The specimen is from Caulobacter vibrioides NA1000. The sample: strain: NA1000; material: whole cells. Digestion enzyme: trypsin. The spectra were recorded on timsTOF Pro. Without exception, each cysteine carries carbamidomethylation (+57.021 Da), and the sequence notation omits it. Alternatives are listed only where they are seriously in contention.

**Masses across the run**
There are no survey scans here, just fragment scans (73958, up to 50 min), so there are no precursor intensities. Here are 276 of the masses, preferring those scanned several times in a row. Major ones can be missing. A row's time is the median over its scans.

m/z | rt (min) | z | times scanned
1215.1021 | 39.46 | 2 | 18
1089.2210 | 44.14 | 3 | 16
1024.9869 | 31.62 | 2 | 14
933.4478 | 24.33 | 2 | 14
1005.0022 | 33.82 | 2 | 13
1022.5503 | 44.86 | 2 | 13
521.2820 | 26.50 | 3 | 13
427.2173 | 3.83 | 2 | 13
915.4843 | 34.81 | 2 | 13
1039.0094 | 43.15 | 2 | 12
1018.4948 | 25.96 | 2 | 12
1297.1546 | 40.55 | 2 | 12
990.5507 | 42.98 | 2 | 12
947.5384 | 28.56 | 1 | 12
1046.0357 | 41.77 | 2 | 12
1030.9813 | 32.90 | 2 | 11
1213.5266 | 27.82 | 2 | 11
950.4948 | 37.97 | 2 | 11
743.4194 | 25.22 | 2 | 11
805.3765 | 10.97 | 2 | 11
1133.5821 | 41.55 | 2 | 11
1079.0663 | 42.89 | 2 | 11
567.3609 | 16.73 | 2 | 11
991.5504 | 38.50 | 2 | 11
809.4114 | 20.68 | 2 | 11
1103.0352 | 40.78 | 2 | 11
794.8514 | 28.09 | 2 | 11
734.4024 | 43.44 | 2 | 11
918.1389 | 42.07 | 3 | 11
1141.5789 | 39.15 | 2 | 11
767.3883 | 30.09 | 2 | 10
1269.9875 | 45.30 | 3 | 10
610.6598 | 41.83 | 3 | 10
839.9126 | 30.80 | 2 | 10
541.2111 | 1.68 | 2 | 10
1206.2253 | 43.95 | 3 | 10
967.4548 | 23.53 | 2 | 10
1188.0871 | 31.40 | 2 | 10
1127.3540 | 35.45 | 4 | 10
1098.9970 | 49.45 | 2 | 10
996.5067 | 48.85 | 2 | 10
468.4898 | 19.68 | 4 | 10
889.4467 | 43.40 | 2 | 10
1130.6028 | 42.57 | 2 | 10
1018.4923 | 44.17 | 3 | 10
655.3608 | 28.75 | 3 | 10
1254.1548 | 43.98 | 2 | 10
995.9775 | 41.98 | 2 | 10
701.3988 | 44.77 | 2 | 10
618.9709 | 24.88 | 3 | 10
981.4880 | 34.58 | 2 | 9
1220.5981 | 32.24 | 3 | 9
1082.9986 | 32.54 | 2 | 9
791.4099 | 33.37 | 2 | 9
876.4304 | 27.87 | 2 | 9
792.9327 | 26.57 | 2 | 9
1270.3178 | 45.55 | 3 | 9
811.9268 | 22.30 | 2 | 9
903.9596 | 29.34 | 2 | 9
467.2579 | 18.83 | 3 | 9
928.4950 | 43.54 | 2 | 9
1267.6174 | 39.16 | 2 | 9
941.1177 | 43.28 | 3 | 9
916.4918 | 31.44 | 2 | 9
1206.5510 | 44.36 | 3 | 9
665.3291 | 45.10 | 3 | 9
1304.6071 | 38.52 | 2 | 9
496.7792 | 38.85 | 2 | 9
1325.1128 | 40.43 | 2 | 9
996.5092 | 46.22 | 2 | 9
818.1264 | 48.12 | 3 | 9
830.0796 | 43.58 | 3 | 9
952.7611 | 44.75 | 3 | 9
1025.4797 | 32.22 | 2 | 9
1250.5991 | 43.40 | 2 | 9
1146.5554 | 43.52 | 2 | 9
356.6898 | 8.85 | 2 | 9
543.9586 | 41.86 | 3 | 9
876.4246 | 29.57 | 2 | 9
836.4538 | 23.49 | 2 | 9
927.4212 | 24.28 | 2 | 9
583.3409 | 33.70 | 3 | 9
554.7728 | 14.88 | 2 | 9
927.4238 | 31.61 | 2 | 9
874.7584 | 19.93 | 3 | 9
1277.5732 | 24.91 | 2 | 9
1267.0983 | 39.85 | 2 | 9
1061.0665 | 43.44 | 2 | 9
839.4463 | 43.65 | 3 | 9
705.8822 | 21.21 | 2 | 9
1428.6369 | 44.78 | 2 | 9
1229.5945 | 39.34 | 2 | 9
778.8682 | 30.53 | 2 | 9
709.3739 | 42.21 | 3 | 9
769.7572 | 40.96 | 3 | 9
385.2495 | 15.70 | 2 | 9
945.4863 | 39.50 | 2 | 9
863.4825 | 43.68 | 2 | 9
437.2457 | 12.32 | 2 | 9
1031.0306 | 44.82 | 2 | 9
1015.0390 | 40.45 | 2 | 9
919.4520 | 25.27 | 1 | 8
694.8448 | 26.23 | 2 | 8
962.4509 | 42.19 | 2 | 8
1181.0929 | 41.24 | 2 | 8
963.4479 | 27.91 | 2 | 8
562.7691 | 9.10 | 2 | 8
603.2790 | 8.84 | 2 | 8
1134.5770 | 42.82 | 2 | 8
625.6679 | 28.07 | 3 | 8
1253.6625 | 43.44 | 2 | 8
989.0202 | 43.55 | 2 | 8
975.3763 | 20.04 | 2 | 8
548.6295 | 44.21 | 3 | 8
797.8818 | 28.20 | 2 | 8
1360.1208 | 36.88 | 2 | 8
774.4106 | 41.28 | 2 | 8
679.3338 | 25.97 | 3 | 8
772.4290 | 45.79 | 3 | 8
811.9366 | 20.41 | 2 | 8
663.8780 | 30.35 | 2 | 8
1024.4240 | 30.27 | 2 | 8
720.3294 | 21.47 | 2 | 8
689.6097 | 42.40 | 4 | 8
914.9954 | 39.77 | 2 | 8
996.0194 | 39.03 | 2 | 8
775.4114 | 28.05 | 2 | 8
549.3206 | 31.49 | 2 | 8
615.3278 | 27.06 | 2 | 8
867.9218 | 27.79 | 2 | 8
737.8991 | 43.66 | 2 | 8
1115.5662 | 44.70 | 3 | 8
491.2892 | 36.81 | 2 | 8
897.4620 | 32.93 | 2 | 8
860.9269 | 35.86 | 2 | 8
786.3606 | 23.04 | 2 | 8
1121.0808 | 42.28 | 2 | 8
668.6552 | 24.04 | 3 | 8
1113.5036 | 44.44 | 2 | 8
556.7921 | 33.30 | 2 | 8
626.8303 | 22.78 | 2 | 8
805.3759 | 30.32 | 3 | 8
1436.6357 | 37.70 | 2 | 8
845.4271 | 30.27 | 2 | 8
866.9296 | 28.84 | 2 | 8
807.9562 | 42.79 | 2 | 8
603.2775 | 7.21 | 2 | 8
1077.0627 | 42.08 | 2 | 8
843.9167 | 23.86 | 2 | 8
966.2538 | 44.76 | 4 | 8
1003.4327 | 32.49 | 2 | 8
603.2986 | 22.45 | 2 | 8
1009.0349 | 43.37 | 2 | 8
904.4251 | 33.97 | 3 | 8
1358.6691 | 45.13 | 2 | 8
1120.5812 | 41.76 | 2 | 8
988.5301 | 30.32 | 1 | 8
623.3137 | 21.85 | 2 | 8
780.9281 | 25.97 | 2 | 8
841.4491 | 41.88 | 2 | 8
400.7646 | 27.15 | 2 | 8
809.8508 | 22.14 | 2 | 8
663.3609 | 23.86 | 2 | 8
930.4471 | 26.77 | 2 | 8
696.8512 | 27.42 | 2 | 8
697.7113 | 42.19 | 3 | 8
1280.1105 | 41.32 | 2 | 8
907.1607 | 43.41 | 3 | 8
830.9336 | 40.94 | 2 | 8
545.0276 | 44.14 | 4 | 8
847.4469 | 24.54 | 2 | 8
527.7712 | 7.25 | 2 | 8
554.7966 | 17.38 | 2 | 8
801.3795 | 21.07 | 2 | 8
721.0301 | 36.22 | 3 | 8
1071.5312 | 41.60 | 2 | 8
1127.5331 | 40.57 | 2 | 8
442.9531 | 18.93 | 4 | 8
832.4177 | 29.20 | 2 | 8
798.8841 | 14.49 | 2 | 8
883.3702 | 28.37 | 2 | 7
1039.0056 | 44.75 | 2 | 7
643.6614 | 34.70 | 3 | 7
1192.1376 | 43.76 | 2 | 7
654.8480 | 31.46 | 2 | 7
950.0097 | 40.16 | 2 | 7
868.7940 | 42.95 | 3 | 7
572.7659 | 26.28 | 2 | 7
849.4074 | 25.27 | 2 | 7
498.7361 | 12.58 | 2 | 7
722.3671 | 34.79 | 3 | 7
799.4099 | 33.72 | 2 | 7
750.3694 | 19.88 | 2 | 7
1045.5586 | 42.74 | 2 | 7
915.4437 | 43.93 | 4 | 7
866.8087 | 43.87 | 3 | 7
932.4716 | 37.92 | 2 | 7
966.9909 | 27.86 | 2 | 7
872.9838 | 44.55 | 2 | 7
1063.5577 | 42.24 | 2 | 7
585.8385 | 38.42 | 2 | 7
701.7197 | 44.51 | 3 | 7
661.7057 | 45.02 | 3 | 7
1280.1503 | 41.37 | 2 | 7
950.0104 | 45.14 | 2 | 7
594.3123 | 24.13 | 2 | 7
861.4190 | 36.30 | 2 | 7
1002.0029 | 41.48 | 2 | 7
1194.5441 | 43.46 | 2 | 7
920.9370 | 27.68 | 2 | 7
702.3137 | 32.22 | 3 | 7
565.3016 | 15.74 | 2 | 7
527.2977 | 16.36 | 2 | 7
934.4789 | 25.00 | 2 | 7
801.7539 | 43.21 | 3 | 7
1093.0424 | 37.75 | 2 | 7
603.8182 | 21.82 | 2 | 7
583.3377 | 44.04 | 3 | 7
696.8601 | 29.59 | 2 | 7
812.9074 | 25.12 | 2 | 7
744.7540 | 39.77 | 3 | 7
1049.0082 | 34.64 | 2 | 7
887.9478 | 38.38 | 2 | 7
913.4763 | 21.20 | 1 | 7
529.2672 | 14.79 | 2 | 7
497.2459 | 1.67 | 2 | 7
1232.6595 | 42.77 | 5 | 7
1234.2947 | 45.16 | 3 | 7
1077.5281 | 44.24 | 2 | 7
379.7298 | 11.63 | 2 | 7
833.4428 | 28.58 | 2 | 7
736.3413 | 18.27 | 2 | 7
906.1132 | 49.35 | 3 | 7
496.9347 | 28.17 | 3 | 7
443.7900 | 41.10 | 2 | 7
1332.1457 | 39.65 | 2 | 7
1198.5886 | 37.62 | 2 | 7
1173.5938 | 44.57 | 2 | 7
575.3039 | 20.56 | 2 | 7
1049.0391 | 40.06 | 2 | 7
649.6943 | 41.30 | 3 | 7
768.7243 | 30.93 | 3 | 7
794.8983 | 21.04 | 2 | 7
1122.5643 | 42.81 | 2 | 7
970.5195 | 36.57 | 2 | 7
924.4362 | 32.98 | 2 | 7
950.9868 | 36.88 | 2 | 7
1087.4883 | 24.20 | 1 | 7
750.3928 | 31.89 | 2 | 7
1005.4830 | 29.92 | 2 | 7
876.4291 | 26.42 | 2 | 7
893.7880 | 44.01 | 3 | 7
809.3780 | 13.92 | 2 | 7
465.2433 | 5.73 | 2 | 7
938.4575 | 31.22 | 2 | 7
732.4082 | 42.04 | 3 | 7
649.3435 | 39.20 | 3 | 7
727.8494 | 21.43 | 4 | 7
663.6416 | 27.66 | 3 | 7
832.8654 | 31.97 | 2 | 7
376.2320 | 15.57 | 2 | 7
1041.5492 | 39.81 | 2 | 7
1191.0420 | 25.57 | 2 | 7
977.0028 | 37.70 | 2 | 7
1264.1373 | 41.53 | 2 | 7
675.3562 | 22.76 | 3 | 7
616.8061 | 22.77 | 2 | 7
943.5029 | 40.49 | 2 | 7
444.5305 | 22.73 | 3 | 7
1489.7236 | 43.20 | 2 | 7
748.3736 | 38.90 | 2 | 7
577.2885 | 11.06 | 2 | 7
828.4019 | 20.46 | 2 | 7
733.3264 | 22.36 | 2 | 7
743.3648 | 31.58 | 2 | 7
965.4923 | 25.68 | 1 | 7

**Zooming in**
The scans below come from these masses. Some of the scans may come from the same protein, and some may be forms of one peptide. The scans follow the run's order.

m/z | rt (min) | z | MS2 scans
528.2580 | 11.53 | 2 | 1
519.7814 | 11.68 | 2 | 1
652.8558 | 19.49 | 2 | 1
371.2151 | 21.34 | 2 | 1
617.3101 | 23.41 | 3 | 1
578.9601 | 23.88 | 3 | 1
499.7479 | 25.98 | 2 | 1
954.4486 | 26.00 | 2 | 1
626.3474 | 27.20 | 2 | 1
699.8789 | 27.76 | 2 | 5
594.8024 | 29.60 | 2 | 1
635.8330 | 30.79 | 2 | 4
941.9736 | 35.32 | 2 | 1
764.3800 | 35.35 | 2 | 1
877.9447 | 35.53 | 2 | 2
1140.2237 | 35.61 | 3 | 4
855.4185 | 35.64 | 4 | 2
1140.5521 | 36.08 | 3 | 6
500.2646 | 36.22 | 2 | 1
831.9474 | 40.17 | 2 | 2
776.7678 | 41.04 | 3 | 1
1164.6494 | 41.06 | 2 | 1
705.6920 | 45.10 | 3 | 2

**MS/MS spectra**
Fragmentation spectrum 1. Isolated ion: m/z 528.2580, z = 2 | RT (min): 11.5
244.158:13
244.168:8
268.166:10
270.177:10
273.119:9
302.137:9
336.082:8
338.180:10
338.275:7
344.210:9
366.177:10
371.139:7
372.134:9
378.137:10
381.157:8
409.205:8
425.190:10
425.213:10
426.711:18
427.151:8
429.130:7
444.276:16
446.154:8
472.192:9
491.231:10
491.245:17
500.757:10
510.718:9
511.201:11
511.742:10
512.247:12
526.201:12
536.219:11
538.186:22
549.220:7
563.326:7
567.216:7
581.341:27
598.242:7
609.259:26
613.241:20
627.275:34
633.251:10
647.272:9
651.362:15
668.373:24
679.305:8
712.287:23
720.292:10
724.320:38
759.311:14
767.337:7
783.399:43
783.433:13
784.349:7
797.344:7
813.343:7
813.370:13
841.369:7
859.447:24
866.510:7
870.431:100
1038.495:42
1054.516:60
Best match: GQSDSHLSPK
Confidence in the match: confident, 99%
Protein: TonB-dependent outer membrane channel HutA (hutA, A0A0H3CA06)
Annotation: 244.168: y2+ | 581.341: y5+ | 668.373: y6+ | 783.399: y7+ | 870.431: y8+ | 273.119: b3+ | 563.326: y5-H2O+ | 426.711: y8-H2O++ | 491.231: y9-NH3++ | 338.180: internal SHL | 425.213: internal SHLS

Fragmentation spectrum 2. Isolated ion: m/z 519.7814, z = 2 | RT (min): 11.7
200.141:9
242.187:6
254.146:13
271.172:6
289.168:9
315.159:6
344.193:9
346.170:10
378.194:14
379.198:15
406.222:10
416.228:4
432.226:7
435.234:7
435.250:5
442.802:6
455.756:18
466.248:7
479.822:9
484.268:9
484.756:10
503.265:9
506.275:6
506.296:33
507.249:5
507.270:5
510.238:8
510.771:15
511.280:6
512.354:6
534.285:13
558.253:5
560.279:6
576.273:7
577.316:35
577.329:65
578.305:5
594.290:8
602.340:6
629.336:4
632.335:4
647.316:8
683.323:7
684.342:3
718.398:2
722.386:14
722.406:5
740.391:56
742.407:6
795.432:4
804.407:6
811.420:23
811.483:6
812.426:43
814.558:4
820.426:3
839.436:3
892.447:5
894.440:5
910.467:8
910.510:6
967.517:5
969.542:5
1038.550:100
Best match: AGVAYAKGSSK
Confidence in the match: confident, 99%
Protein: TonB-dependent outer membrane channel HutA (hutA, A0A0H3CA06)
Annotation: 378.194: y4+ | 506.296: y5+ | 577.329: y6+ | 289.168: y6++ | 740.391: y7+ | 811.420: y8+ | 406.222: y8++ | 910.510: y9+ | 455.756: y9++ | 967.517: y10+ | 484.268: y10++ | 718.398: b8+ | 892.447: b10+ | 722.386: y7-H2O+ | 200.141: a3+ | 510.771: p-H2O++ | 1038.550: p+ | 344.193: internal AKGS

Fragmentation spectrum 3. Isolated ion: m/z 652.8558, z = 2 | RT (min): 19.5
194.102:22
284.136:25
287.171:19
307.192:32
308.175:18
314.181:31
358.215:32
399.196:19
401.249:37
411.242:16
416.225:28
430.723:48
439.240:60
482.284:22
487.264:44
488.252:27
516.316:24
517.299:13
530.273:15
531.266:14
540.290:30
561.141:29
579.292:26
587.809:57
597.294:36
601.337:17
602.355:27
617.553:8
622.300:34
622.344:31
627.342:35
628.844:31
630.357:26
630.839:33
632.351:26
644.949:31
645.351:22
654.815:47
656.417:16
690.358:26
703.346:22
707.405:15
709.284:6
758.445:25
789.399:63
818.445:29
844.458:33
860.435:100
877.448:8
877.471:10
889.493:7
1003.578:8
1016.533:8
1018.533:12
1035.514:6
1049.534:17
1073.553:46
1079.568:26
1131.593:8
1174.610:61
Best match: ITGGVAYRAPSGR
Confidence in the match: fairly confident, 90%
Protein: TonB-dependent outer membrane channel HutA (hutA, A0A0H3CA06)
Annotation: 416.225: y4+ | 487.264: y5+ | 877.471: y8+ | 439.240: y8++ | 818.445: b8+ | 889.493: b9+ | 1073.553: b11+ | 399.196: y4-NH3+ | 789.399: y7-NH3+ | 860.435: y8-NH3+ | 430.723: y8-NH3++ | 1016.533: y10-NH3+ | 1174.610: y12-NH3+ | 587.809: y12-NH3++

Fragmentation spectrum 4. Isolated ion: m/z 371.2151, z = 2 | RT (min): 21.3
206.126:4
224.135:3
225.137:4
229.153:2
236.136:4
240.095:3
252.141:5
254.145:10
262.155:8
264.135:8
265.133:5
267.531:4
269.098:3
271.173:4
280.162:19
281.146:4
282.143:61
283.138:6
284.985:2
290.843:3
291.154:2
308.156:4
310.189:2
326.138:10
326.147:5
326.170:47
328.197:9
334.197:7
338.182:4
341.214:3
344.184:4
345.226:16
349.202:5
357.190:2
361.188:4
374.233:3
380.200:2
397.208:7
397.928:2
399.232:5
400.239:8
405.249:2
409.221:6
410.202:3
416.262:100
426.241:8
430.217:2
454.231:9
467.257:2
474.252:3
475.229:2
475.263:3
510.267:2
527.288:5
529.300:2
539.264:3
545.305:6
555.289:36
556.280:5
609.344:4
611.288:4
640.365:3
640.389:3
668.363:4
Best match: T[-18.0106]LEAGLR
Confidence in the match: leaning, 70%
Next best: TLE[-18.0106]AGLR [doubtful, 15%]
Protein: TonB-dependent outer membrane channel HutA (hutA, A0A0H3CA06)
Annotation for the leading candidate: 345.226: y3+ | 416.262: y4+ | 545.305: y5+ | 326.170: b3+ | 397.208: b4+ | 454.231: b5+ | 328.197: y3-NH3+ | 399.232: y4-NH3+ | 527.288: y5-H2O+

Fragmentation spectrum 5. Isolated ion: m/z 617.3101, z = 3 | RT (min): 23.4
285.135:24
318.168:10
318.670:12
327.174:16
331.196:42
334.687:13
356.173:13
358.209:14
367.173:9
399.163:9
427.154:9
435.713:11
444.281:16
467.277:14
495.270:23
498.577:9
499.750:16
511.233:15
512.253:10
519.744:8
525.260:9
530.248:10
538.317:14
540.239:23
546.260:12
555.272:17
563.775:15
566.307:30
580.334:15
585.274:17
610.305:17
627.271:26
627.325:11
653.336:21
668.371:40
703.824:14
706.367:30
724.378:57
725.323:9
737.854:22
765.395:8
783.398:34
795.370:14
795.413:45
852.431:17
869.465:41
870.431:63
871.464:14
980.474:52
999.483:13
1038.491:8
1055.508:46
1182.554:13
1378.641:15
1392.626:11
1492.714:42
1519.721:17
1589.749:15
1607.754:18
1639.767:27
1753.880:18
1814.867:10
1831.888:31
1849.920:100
Against scan 1, the neutral mass is about 794.41 Da heavier. Recurring here: scan 1's y6+, y7+ and y8+.
Best match: PLFHASAAGQSDSHLSPK
Confidence in the match: confident, 99%
Protein: TonB-dependent outer membrane channel HutA (hutA, A0A0H3CA06)
Annotation: 331.196: y3+ | 444.281: y4+ | 668.371: y6+ | 334.687: y6++ | 783.398: y7+ | 870.431: y8+ | 435.713: y8++ | 499.750: y9++ | 1055.508: y10+ | 563.775: y11++ | 1492.714: y15+ | 1639.767: y16+ | 358.209: b3+ | 495.270: b4+ | 566.307: b5+ | 653.336: b6+ | 327.174: b6++ | 724.378: b7+ | 795.413: b8+ | 852.431: b9+ | 1182.554: b12+ | 703.824: b14++ | 1519.721: b15+ | 765.395: y7-H2O+ | 980.474: y9-H2O+ | 1038.491: y10-NH3+ | 519.744: y10-NH3++ | 555.272: y11-NH3++ | 737.854: y15-H2O++ | 318.168: b6-H2O++ | 706.367: b7-H2O+ | 525.260: b11-H2O++ | 1589.749: b16-NH3+ | 795.370: b16-NH3++ | 467.277: a4+ | 1849.920: p+ | 285.135: internal FH | 356.173: internal FHA | 367.173: internal HASA | 427.154: internal SDSH

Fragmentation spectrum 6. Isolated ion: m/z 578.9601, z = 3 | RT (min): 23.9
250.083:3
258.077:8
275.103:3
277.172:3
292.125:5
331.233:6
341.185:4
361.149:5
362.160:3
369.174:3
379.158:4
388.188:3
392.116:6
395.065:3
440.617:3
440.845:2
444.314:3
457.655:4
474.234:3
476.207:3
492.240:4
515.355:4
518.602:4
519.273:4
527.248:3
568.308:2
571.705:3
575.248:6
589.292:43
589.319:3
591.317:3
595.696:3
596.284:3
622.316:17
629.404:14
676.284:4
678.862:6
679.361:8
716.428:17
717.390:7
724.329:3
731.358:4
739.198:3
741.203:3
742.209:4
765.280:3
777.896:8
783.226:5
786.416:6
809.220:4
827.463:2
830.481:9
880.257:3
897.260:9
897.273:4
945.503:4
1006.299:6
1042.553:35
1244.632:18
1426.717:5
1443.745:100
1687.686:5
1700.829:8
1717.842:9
Best match: YQSISNPDLKPETSR
Confidence in the match: confident, 99%
Protein: TonB-dependent outer membrane channel HutA (hutA, A0A0H3CA06)
Annotation: 589.292: y5+ | 717.390: y6+ | 830.481: y7+ | 945.503: y8+ | 1042.553: y9+ | 678.862: y12++ | 1443.745: y13+ | 786.416: y14++ | 292.125: b2+ | 379.158: b3+ | 492.240: b4+ | 622.316: b11++ | 1426.717: y13-NH3+ | 777.896: y14-NH3++ | 275.103: b2-NH3+ | 361.149: b3-H2O+ | 474.234: b4-H2O+ | 676.284: b6-NH3+ | 679.361: y12++ M+1

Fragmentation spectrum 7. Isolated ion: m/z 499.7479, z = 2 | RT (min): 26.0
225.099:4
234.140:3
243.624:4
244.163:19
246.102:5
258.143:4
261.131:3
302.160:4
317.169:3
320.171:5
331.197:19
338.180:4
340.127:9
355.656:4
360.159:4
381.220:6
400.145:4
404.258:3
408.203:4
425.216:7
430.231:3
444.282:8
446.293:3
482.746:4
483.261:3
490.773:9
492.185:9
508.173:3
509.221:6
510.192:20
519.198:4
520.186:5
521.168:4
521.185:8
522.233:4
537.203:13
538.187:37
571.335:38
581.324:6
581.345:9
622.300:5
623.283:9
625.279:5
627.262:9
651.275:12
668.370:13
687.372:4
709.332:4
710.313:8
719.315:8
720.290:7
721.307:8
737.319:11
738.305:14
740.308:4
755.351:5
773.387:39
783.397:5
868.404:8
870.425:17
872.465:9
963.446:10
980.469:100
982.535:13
Compared with scan 1, the neutral mass is about 57.02 Da lighter. Recurring here: that scan's y2+, y5+, y6+, y7+ and y8+.
Best match: QSDSHLSPK
Confidence in the match: confident, 99%
Protein: TonB-dependent outer membrane channel HutA (hutA, A0A0H3CA06)
Annotation: 244.163: y2+ | 331.197: y3+ | 444.282: y4+ | 581.345: y5+ | 668.370: y6+ | 783.397: y7+ | 870.425: y8+ | 400.145: b4-H2O+ | 537.203: b5-H2O+ | 538.187: b5-NH3+ | 651.275: b6-NH3+ | 737.319: b7-H2O+ | 738.305: b7-NH3+ | 320.171: internal SHL-H2O | 338.180: internal SHL | 340.127: internal DSH | 425.216: internal SHLS

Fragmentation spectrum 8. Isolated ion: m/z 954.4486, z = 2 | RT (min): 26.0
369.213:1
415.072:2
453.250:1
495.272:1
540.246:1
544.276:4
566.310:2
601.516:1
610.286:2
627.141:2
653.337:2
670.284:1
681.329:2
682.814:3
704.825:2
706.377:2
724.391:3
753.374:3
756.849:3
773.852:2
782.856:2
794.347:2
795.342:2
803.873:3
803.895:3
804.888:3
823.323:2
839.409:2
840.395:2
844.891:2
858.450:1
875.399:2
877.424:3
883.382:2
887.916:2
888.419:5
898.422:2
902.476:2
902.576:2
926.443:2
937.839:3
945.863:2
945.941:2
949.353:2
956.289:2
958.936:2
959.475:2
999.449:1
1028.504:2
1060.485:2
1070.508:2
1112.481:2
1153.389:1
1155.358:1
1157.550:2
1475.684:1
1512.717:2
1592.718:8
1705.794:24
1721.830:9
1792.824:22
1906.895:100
Best match: ADPLFHASAAGQSDSHLSP
Confidence in the match: fairly confident, 90%
Protein: TonB-dependent outer membrane channel HutA (hutA, A0A0H3CA06)
Annotation: 453.250: y4+ | 682.814: y14++ | 1721.830: y17+ | 544.276: b5+ | 681.329: b6+ | 839.409: b8+ | 1592.718: b16+ | 1705.794: b17+ | 1792.824: b18+ | 803.895: y16-H2O++ | 844.891: b17-NH3++ | 887.916: b18-H2O++ | 653.337: a6+ | 945.941: p-NH3++ | 495.272: internal PLFH | 566.310: internal PLFHA

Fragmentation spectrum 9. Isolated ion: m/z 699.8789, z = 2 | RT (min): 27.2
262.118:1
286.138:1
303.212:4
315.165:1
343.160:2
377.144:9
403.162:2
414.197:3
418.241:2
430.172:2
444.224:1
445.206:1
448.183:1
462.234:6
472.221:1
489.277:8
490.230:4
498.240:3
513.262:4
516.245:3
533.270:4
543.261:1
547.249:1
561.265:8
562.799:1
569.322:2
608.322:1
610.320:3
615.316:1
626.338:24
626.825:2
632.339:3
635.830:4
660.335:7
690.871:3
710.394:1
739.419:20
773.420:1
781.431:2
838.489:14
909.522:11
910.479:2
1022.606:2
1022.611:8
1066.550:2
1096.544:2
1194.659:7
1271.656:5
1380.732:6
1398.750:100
Best match: FGGDLAVIHADRK
Confidence in the match: confident, 99%
Protein: TonB-dependent outer membrane channel HutA (hutA, A0A0H3CA06)
Annotation: 303.212: y2+ | 418.241: y3+ | 489.277: y4+ | 626.338: y5+ | 739.419: y6+ | 838.489: y7+ | 909.522: y8+ | 1022.611: y9+ | 569.322: y10++ | 1194.659: y11+ | 262.118: b3+ | 377.144: b4+ | 490.230: b5+ | 561.265: b6+ | 660.335: b7+ | 773.420: b8+ | 910.479: b9+ | 1096.544: b11+ | 626.825: b12++ | 608.322: y5-H2O+ | 472.221: b5-H2O+ | 543.261: b6-H2O+ | 462.234: a5+ | 533.270: a6+ | 632.339: a7+ | 690.871: p-H2O++ | 1398.750: p+ | 286.138: internal GDL | 343.160: internal GGDL

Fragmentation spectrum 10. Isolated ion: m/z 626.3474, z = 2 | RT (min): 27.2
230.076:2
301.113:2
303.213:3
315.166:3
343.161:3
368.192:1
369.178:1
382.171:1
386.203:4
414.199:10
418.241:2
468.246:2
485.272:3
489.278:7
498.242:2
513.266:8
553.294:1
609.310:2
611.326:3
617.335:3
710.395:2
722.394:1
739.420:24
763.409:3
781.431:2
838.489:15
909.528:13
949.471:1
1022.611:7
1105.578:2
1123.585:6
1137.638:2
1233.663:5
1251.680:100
Against scan 9, this peptide measures about 147.06 Da lighter. Shared peaks include scan 9's y2+, y3+, y4+, y6+, y7+, y8+ and y9+. Shifted by that mass: that scan's b4+ to 230.076 (b3+ here), b5+ to 343.161 (b4+ here), b6+ to 414.199 (b5+ here), b7+ to 513.266 (b6+ here), b9+ to 763.409 (b8+ here).
Best match: GGDLAVIHADRK
Confidence in the match: fairly confident, 90%
Protein: TonB-dependent outer membrane channel HutA (hutA, A0A0H3CA06)
Annotation: 303.213: y2+ | 418.241: y3+ | 489.278: y4+ | 739.420: y6+ | 838.489: y7+ | 909.528: y8+ | 1022.611: y9+ | 1137.638: y10+ | 230.076: b3+ | 343.161: b4+ | 414.199: b5+ | 513.266: b6+ | 763.409: b8+ | 949.471: b10+ | 1105.578: b11+ | 553.294: b11++ | 609.310: y5-NH3+ | 722.394: y6-NH3+ | 315.166: a4+ | 386.203: a5+ | 485.272: a6+ | 617.335: p-H2O++ | 1251.680: p+

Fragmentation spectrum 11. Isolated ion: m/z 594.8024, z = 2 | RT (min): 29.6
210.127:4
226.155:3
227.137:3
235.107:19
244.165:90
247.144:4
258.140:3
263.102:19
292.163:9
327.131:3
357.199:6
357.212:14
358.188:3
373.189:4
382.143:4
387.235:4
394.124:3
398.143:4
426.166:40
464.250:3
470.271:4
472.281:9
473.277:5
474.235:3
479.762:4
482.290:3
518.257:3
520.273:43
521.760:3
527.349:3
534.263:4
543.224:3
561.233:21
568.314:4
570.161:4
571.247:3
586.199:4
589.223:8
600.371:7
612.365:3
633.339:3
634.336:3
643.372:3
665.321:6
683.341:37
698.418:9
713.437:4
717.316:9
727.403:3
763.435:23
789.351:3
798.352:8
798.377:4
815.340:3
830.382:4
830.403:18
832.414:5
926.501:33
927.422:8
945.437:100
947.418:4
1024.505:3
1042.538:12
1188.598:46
Best match: FDYYKLDPK
Confidence in the match: confident, 99%
Protein: TonB-dependent outer membrane channel HutA (hutA, A0A0H3CA06)
Annotation: 244.165: y2+ | 472.281: y4+ | 600.371: y5+ | 763.435: y6+ | 926.501: y7+ | 263.102: b2+ | 426.166: b3+ | 589.223: b4+ | 717.316: b5+ | 830.403: b6+ | 945.437: b7+ | 226.155: y2-H2O+ | 227.137: y2-NH3+ | 1024.505: y8-NH3+ | 927.422: b7-H2O+ | 235.107: a2+ | 561.233: a4+ | 1188.598: p+ | 292.163: internal YK | 327.131: internal YY | 357.212: internal KLD | 520.273: internal YKLD | 568.314: internal YYKL

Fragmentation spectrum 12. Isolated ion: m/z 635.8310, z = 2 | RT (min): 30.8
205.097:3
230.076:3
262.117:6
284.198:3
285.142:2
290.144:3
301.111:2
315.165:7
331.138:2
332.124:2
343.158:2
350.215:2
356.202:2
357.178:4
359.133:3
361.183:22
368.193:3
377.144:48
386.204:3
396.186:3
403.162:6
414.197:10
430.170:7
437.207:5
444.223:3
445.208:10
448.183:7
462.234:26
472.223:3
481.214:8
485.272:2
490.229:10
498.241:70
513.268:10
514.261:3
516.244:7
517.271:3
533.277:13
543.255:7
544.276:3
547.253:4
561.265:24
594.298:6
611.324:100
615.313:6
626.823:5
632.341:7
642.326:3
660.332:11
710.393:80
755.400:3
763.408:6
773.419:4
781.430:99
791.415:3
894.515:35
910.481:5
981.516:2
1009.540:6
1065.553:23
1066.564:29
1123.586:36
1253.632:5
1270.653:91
Compared with scan 9, the neutral mass is about 128.10 Da lighter. Shared peaks include scan 9's b3+, b4+, b5+, b6+, b7+, b8+ and b9+. Moved by the same mass: scan 9's y3+ to 290.144 (y2+ here), y4+ to 361.183 (y3+ here), y5+ to 498.241 (y4+ here), y6+ to 611.324 (y5+ here), y7+ to 710.393 (y6+ here).
Best match: FGGDLAVIHADR
Confidence in the match: confident, 99%
Protein: TonB-dependent outer membrane channel HutA (hutA, A0A0H3CA06)
Annotation: 290.144: y2+ | 361.183: y3+ | 498.241: y4+ | 611.324: y5+ | 710.393: y6+ | 781.430: y7+ | 894.515: y8+ | 1009.540: y9+ | 1066.564: y10+ | 1123.586: y11+ | 205.097: b2+ | 262.117: b3+ | 377.144: b4+ | 490.229: b5+ | 561.265: b6+ | 660.332: b7+ | 773.419: b8+ | 910.481: b9+ | 981.516: b10+ | 481.214: y4-NH3+ | 594.298: y5-NH3+ | 359.133: b4-H2O+ | 472.223: b5-H2O+ | 543.255: b6-H2O+ | 642.326: b7-H2O+ | 755.400: b8-H2O+ | 462.234: a5+ | 632.341: a7+ | 626.823: p-H2O++ | 1270.653: p+ | 230.076: internal GGD | 284.198: internal LAV | 343.158: internal GGDL | 357.178: internal GDLA

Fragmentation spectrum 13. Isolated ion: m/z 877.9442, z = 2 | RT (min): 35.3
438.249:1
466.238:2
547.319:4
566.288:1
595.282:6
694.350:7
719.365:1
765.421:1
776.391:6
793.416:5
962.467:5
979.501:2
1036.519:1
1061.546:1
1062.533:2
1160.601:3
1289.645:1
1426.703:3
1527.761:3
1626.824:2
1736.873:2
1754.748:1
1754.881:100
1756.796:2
Best match: GAVTHEVVWGGDASITR
Confidence in the match: confident, 99%
Protein: TonB-dependent outer membrane channel HutA (hutA, A0A0H3CA06)
Annotation: 547.319: y5+ | 719.365: y7+ | 776.391: y8+ | 962.467: y9+ | 1061.546: y10+ | 1160.601: y11+ | 1289.645: y12+ | 1426.703: y13+ | 1527.761: y14+ | 1626.824: y15+ | 466.238: b5+ | 595.282: b6+ | 694.350: b7+ | 793.416: b8+ | 979.501: b9+ | 1036.519: b10+ | 765.421: a8+ | 1754.881: p+

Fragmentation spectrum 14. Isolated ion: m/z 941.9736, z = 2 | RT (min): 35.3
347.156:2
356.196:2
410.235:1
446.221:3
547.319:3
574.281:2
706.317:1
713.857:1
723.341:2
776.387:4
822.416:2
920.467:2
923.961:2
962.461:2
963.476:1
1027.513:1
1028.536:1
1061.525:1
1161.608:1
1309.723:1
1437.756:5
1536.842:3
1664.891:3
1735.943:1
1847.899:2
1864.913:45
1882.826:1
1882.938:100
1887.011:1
Against scan 13, this peptide measures about 128.06 Da heavier. The peaks in common include scan 13's y5+, y8+, y9+ and y10+. Shifted by that mass: that scan's b6+ to 723.341 (b7+ here), b7+ to 822.416 (b8+ here).
Best match: QGAVTHEVVWGGDASITR
Confidence in the match: fairly confident, 90%
Protein: TonB-dependent outer membrane channel HutA (hutA, A0A0H3CA06)
Annotation: 547.319: y5+ | 776.387: y8+ | 962.461: y9+ | 1061.525: y10+ | 713.857: y13++ | 356.196: b4+ | 723.341: b7+ | 822.416: b8+ | 706.317: b7-NH3+ | 574.281: b11-NH3++ | 1882.938: p+

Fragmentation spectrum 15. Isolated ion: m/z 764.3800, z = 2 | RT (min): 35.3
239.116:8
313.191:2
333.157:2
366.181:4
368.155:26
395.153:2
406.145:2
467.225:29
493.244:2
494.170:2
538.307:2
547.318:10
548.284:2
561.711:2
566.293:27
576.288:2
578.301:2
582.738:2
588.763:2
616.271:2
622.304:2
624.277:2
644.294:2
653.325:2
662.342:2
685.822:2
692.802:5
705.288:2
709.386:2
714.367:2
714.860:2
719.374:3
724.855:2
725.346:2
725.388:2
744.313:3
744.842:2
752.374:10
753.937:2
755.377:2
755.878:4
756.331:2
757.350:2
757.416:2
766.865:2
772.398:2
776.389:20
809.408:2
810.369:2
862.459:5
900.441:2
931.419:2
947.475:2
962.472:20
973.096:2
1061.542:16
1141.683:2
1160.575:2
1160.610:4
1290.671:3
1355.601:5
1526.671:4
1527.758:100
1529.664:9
Compared with scan 13, this peptide measures about 227.13 Da lighter. Shared peaks include scan 13's y5+, y7+, y8+, y9+, y10+ and y11+. Shifted by that mass: scan 13's b5+ to 239.116 (b2+ here), b6+ to 368.155 (b3+ here), b7+ to 467.225 (b4+ here), b8+ to 566.293 (b5+ here), b9+ to 752.374 (b6+ here).
Best match: THEVVWGGDASITR
Confidence in the match: confident, 99%
Protein: TonB-dependent outer membrane channel HutA (hutA, A0A0H3CA06)
Annotation: 547.318: y5+ | 662.342: y6+ | 719.374: y7+ | 776.389: y8+ | 962.472: y9+ | 1061.542: y10+ | 1160.610: y11+ | 239.116: b2+ | 368.155: b3+ | 467.225: b4+ | 566.293: b5+ | 752.374: b6+ | 809.408: b7+ | 548.284: b5-H2O+ | 755.377: p-H2O++ | 755.878: p-NH3++ | 1527.758: p+

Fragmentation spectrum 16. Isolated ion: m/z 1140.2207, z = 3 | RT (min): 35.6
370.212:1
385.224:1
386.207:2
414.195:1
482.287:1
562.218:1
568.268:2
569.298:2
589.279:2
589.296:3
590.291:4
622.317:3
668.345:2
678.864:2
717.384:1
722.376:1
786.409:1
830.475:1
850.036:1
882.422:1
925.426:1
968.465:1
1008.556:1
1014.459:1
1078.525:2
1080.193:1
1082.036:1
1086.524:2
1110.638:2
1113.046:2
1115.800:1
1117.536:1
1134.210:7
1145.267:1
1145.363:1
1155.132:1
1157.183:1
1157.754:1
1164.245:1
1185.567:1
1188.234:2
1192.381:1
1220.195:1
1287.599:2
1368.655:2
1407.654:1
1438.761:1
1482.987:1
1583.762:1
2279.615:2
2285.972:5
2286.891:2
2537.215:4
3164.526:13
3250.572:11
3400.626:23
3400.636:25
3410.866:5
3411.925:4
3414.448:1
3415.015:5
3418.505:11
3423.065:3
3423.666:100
Compared with scan 6, the neutral mass is about 1683.78 Da heavier. Recurring here: that scan's y5+, y6+, y7+, y12++ and y14++.
Best match: APSPSQVNTGFSNPVSNYQSISNPDLKPETSR
Confidence in the match: fairly confident, 90%
Protein: TonB-dependent outer membrane channel HutA (hutA, A0A0H3CA06)
Annotation: 589.296: y5+ | 717.384: y6+ | 830.475: y7+ | 622.317: y11++ | 678.864: y12++ | 722.376: y13++ | 786.409: y14++ | 968.465: y17++ | 2537.215: y23+ | 3250.572: y30+ | 568.268: b6+ | 882.422: b9+ | 1086.524: b11+ | 1287.599: b13+ | 1134.210: p-H2O+++

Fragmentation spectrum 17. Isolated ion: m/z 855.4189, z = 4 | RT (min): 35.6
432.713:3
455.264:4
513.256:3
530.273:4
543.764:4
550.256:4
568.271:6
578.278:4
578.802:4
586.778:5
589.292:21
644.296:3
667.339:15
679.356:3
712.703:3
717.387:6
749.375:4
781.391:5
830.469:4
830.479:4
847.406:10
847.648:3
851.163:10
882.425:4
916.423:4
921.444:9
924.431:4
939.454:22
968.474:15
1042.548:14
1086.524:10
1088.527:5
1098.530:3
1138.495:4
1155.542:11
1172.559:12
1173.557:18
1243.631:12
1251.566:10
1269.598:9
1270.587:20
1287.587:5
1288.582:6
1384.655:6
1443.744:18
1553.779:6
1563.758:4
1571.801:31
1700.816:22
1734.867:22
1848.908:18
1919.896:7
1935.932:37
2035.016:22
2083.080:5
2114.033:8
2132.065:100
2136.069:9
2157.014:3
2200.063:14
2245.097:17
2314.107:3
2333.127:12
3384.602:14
Same neutral mass as scan 16, in a different charge state and at about the same time. Shared peaks include that scan's b6+, b9+, b11+, b13+, y5+, y6+, y7+ and y17++.
Best match: APSPSQVNTGFSNPVSNYQSISNPDLKPETSR
Confidence in the match: leaning, 80%
Next best: PASPSQVNTGFSNPVSNYQSISNPDLKPETSR [doubtful, 20%]
Protein: TonB-dependent outer membrane channel HutA (hutA, A0A0H3CA06), if the peptide is right
Annotation for the leading candidate: 589.292: y5+ | 717.387: y6+ | 830.469: y7+ | 1042.548: y9+ | 578.802: y10++ | 1243.631: y11+ | 1443.744: y13+ | 1571.801: y14+ | 1734.867: y15+ | 1848.908: y16+ | 1935.932: y17+ | 968.474: y17++ | 2035.016: y18+ | 2132.065: y19+ | 749.375: y20+++ | 2333.127: y21+ | 568.271: b6+ | 667.339: b7+ | 781.391: b8+ | 882.425: b9+ | 939.454: b10+ | 1086.524: b11+ | 1173.557: b12+ | 1287.587: b13+ | 1384.655: b14+ | 1553.779: y14-H2O+ | 2114.033: y19-H2O+ | 550.256: b6-H2O+ | 921.444: b10-H2O+ | 1155.542: b12-H2O+ | 1269.598: b13-H2O+ | 1270.587: b13-NH3+ | 851.163: p-NH3++++ | 1288.582: b13+ M+1

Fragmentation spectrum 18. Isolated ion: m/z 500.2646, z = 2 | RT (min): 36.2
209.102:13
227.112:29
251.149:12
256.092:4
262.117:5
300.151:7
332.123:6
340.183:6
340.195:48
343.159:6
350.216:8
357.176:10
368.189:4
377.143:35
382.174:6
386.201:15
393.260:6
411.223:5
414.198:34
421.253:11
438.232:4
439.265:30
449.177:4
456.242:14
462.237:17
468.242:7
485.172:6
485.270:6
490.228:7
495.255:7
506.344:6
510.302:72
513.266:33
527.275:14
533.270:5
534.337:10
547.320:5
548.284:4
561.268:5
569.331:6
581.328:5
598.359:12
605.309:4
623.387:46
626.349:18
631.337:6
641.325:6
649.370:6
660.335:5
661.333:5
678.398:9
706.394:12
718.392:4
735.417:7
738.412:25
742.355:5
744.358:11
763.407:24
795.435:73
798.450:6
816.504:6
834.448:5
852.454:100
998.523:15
Against scan 12, this peptide measures about 271.13 Da lighter. The peaks in common include scan 12's b3+, b4+, b5+, b6+ and b7+. Moved by the same mass: scan 12's y4+ to 227.112 (y2+ here), y5+ to 340.195 (y3+ here), y6+ to 439.265 (y4+ here), y7+ to 510.302 (y5+ here), y8+ to 623.387 (y6+ here).
Best match: FGGDLAVIHA
Confidence in the match: confident, 99%
Protein: TonB-dependent outer membrane channel HutA (hutA, A0A0H3CA06)
Annotation: 227.112: y2+ | 340.195: y3+ | 439.265: y4+ | 510.302: y5+ | 623.387: y6+ | 738.412: y7+ | 795.435: y8+ | 852.454: y9+ | 262.117: b3+ | 377.143: b4+ | 490.228: b5+ | 561.268: b6+ | 660.335: b7+ | 209.102: y2-H2O+ | 421.253: y4-H2O+ | 834.448: y9-H2O+ | 462.237: a5+ | 533.270: a6+ | 251.149: internal IH | 343.159: internal GGDL | 350.216: internal VIH | 357.176: internal GDLA

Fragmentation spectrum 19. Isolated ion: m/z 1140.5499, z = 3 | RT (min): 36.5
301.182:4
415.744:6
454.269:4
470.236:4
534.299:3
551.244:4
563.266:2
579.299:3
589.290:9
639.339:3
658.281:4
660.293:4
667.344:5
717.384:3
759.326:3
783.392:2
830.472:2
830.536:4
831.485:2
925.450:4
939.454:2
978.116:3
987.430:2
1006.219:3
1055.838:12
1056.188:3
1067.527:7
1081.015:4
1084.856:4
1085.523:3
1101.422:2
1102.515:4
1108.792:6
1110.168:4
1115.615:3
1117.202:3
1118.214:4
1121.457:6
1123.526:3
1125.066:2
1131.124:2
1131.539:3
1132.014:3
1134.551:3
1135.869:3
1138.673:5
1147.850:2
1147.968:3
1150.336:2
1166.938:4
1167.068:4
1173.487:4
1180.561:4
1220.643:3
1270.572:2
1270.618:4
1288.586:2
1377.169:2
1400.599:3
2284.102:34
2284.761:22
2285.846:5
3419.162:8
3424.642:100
Best match: APSPSQVNTGFSNPVSNYQSISN[+0.9840]PDLKPETSR
Confidence in the match: doubtful, 20%
Next best: APSPSQVNTGFSN[+0.9840]PVSNYQSISNPDLKPETSR [doubtful, 10%]; APSPSQVNTGFSNPVSN[+0.9840]YQSISNPDLKPETSR [doubtful, 10%]; APSPSQVN[+0.9840]TGFSNPVSNYQSISNPDLKPETSR [doubtful, 5%]; other [tentative, 55%]
Protein: TonB-dependent outer membrane channel HutA (hutA, A0A0H3CA06), if the peptide is right
Annotation for the leading candidate: 589.290: y5+ | 717.384: y6+ | 830.472: y7+ | 415.744: y7++ | 579.299: y10++ | 925.450: y16++ | 1377.169: y25++ | 667.344: b7+ | 939.454: b10+ | 551.244: b6-NH3+ | 1270.572: b13-NH3+ | 1134.551: p-H2O+++

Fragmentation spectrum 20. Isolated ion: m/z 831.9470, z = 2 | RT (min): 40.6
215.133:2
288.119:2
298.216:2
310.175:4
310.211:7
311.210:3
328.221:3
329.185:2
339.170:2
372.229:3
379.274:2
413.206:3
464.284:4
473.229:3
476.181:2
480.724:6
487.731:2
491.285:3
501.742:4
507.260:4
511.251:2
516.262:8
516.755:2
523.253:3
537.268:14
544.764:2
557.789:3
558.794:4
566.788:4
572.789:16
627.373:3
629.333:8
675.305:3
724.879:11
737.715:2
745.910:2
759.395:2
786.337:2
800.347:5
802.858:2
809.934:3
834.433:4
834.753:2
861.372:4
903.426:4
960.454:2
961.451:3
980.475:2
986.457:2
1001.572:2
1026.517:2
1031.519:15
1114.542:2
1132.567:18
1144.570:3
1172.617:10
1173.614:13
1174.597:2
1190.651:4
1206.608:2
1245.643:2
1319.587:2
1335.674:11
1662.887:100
Best match: LTLYPALRFDYYK
Confidence in the match: fairly confident, 90%
Protein: TonB-dependent outer membrane channel HutA (hutA, A0A0H3CA06)
Annotation: 310.175: y2+ | 1172.617: y9+ | 1335.674: y10+ | 724.879: y11++ | 328.221: b3+ | 491.285: b4+ | 1190.651: b10+ | 310.211: b3-H2O+ | 1173.614: b10-NH3+ | 1662.887: p+

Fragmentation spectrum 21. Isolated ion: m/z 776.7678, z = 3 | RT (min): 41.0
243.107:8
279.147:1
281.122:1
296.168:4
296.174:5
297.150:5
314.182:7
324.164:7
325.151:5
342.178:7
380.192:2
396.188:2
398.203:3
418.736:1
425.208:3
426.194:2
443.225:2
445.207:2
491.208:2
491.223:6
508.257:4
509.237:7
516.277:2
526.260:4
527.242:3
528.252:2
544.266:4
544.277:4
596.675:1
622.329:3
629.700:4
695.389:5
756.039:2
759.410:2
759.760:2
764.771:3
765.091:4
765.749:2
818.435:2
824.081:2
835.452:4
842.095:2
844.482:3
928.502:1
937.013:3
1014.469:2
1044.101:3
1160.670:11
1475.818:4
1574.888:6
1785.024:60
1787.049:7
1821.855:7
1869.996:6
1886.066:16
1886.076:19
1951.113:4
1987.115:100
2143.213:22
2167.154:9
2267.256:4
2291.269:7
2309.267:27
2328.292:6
Best match: ANGVTTPLVSIDPVKITGGVAYR
Confidence in the match: confident, 98%
Protein: TonB-dependent outer membrane channel HutA (hutA, A0A0H3CA06)
Annotation: 622.329: y6+ | 418.736: y8++ | 1160.670: y11+ | 1475.818: y14+ | 1574.888: y15+ | 844.482: y16++ | 1785.024: y17+ | 1886.076: y18+ | 1987.115: y19+ | 2143.213: y21+ | 243.107: b3+ | 342.178: b4+ | 443.225: b5+ | 544.277: b6+ | 324.164: b4-H2O+ | 325.151: b4-NH3+ | 425.208: b5-H2O+ | 426.194: b5-NH3+ | 526.260: b6-H2O+ | 527.242: b6-NH3+ | 314.182: a4+ | 516.277: a6+ | 2328.292: p+

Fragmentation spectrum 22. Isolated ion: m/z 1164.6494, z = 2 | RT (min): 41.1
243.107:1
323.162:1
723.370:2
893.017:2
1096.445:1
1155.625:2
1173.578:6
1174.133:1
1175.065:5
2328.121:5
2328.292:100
Best match: ANGVTTPLVSIDPVKITGGVAYR
Confidence in the match: tentative, 60%
Next best: other [tentative, 40%]
Protein: TonB-dependent outer membrane channel HutA (hutA, A0A0H3CA06), if the peptide is right
Annotation: 723.370: y7+ | 893.017: y17++ | 243.107: b3+ | 1155.625: p-H2O++ | 2328.292: p+

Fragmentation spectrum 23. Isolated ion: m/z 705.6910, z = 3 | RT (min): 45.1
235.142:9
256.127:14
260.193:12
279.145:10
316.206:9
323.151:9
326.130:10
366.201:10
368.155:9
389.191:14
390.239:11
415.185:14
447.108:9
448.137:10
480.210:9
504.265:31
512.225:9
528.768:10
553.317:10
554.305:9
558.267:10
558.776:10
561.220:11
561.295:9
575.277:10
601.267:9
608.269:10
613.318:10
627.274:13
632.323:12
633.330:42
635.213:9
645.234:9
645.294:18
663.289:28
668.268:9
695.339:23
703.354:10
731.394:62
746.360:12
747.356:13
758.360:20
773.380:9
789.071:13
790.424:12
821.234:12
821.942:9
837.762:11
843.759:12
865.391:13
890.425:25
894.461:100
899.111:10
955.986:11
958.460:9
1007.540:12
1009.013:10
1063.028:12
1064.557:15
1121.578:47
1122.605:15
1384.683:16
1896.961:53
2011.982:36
Best match: AFPTTDFTLGGLYVQDEIK
Confidence in the match: confident, 99%
Protein: TonB-dependent outer membrane channel HutA (hutA, A0A0H3CA06)
Annotation: 260.193: y2+ | 504.265: y4+ | 632.323: y5+ | 731.394: y6+ | 366.201: y6++ | 894.461: y7+ | 1007.540: y8+ | 1064.557: y9+ | 1121.578: y10+ | 561.295: y10++ | 1896.961: y17+ | 1384.683: b13+ | 415.185: internal PTTD

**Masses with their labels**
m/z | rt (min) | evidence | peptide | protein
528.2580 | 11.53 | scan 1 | GQSDSHLSPK | hutA
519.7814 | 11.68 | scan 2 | AGVAYAKGSSK | hutA
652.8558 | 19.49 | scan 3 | ITGGVAYRAPSGR | hutA
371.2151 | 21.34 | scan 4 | T[-18.0106]LEAGLR (site uncertain) | hutA
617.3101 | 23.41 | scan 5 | PLFHASAAGQSDSHLSPK | hutA
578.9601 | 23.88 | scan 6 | YQSISNPDLKPETSR | hutA
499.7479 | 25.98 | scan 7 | QSDSHLSPK | hutA
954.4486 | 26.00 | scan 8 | ADPLFHASAAGQSDSHLSP | hutA
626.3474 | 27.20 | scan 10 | GGDLAVIHADRK | hutA
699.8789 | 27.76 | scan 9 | FGGDLAVIHADRK | hutA
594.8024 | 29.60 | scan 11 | FDYYKLDPK | hutA
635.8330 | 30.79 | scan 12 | FGGDLAVIHADR | hutA
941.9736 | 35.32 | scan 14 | QGAVTHEVVWGGDASITR | hutA
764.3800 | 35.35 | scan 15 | THEVVWGGDASITR | hutA
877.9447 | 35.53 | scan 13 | GAVTHEVVWGGDASITR | hutA
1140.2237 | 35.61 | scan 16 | APSPSQVNTGFSNPVSNYQSISNPDLKPETSR | hutA
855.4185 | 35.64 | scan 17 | APSPSQVNTGFSNPVSNYQSISNPDLKPETSR (uncertain) | hutA, if the peptide is right
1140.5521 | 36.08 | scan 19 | APSPSQVNTGFSNPVSNYQSISN[+0.9840]PDLKPETSR (only a guess) | hutA, if the peptide is right
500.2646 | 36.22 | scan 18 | FGGDLAVIHA | hutA
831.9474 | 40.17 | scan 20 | LTLYPALRFDYYK | hutA
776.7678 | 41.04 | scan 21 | ANGVTTPLVSIDPVKITGGVAYR | hutA
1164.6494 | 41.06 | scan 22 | ANGVTTPLVSIDPVKITGGVAYR (uncertain) | hutA, if the peptide is right
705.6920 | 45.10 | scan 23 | AFPTTDFTLGGLYVQDEIK | hutA

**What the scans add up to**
- Scans 1, 2, 3, 4, 5, 6, 7, 8, 9, 10, 11, 12, 13, 14, 15, 16, 18, 20, 21 and 23: 20 peptides of TonB-dependent outer membrane channel HutA (hutA, A0A0H3CA06). These scans cover residues 377-394, 414-432, 436-472, 495-533 and 600-651 of its 733 residues. Scans 17, 19 and 22 may belong here too.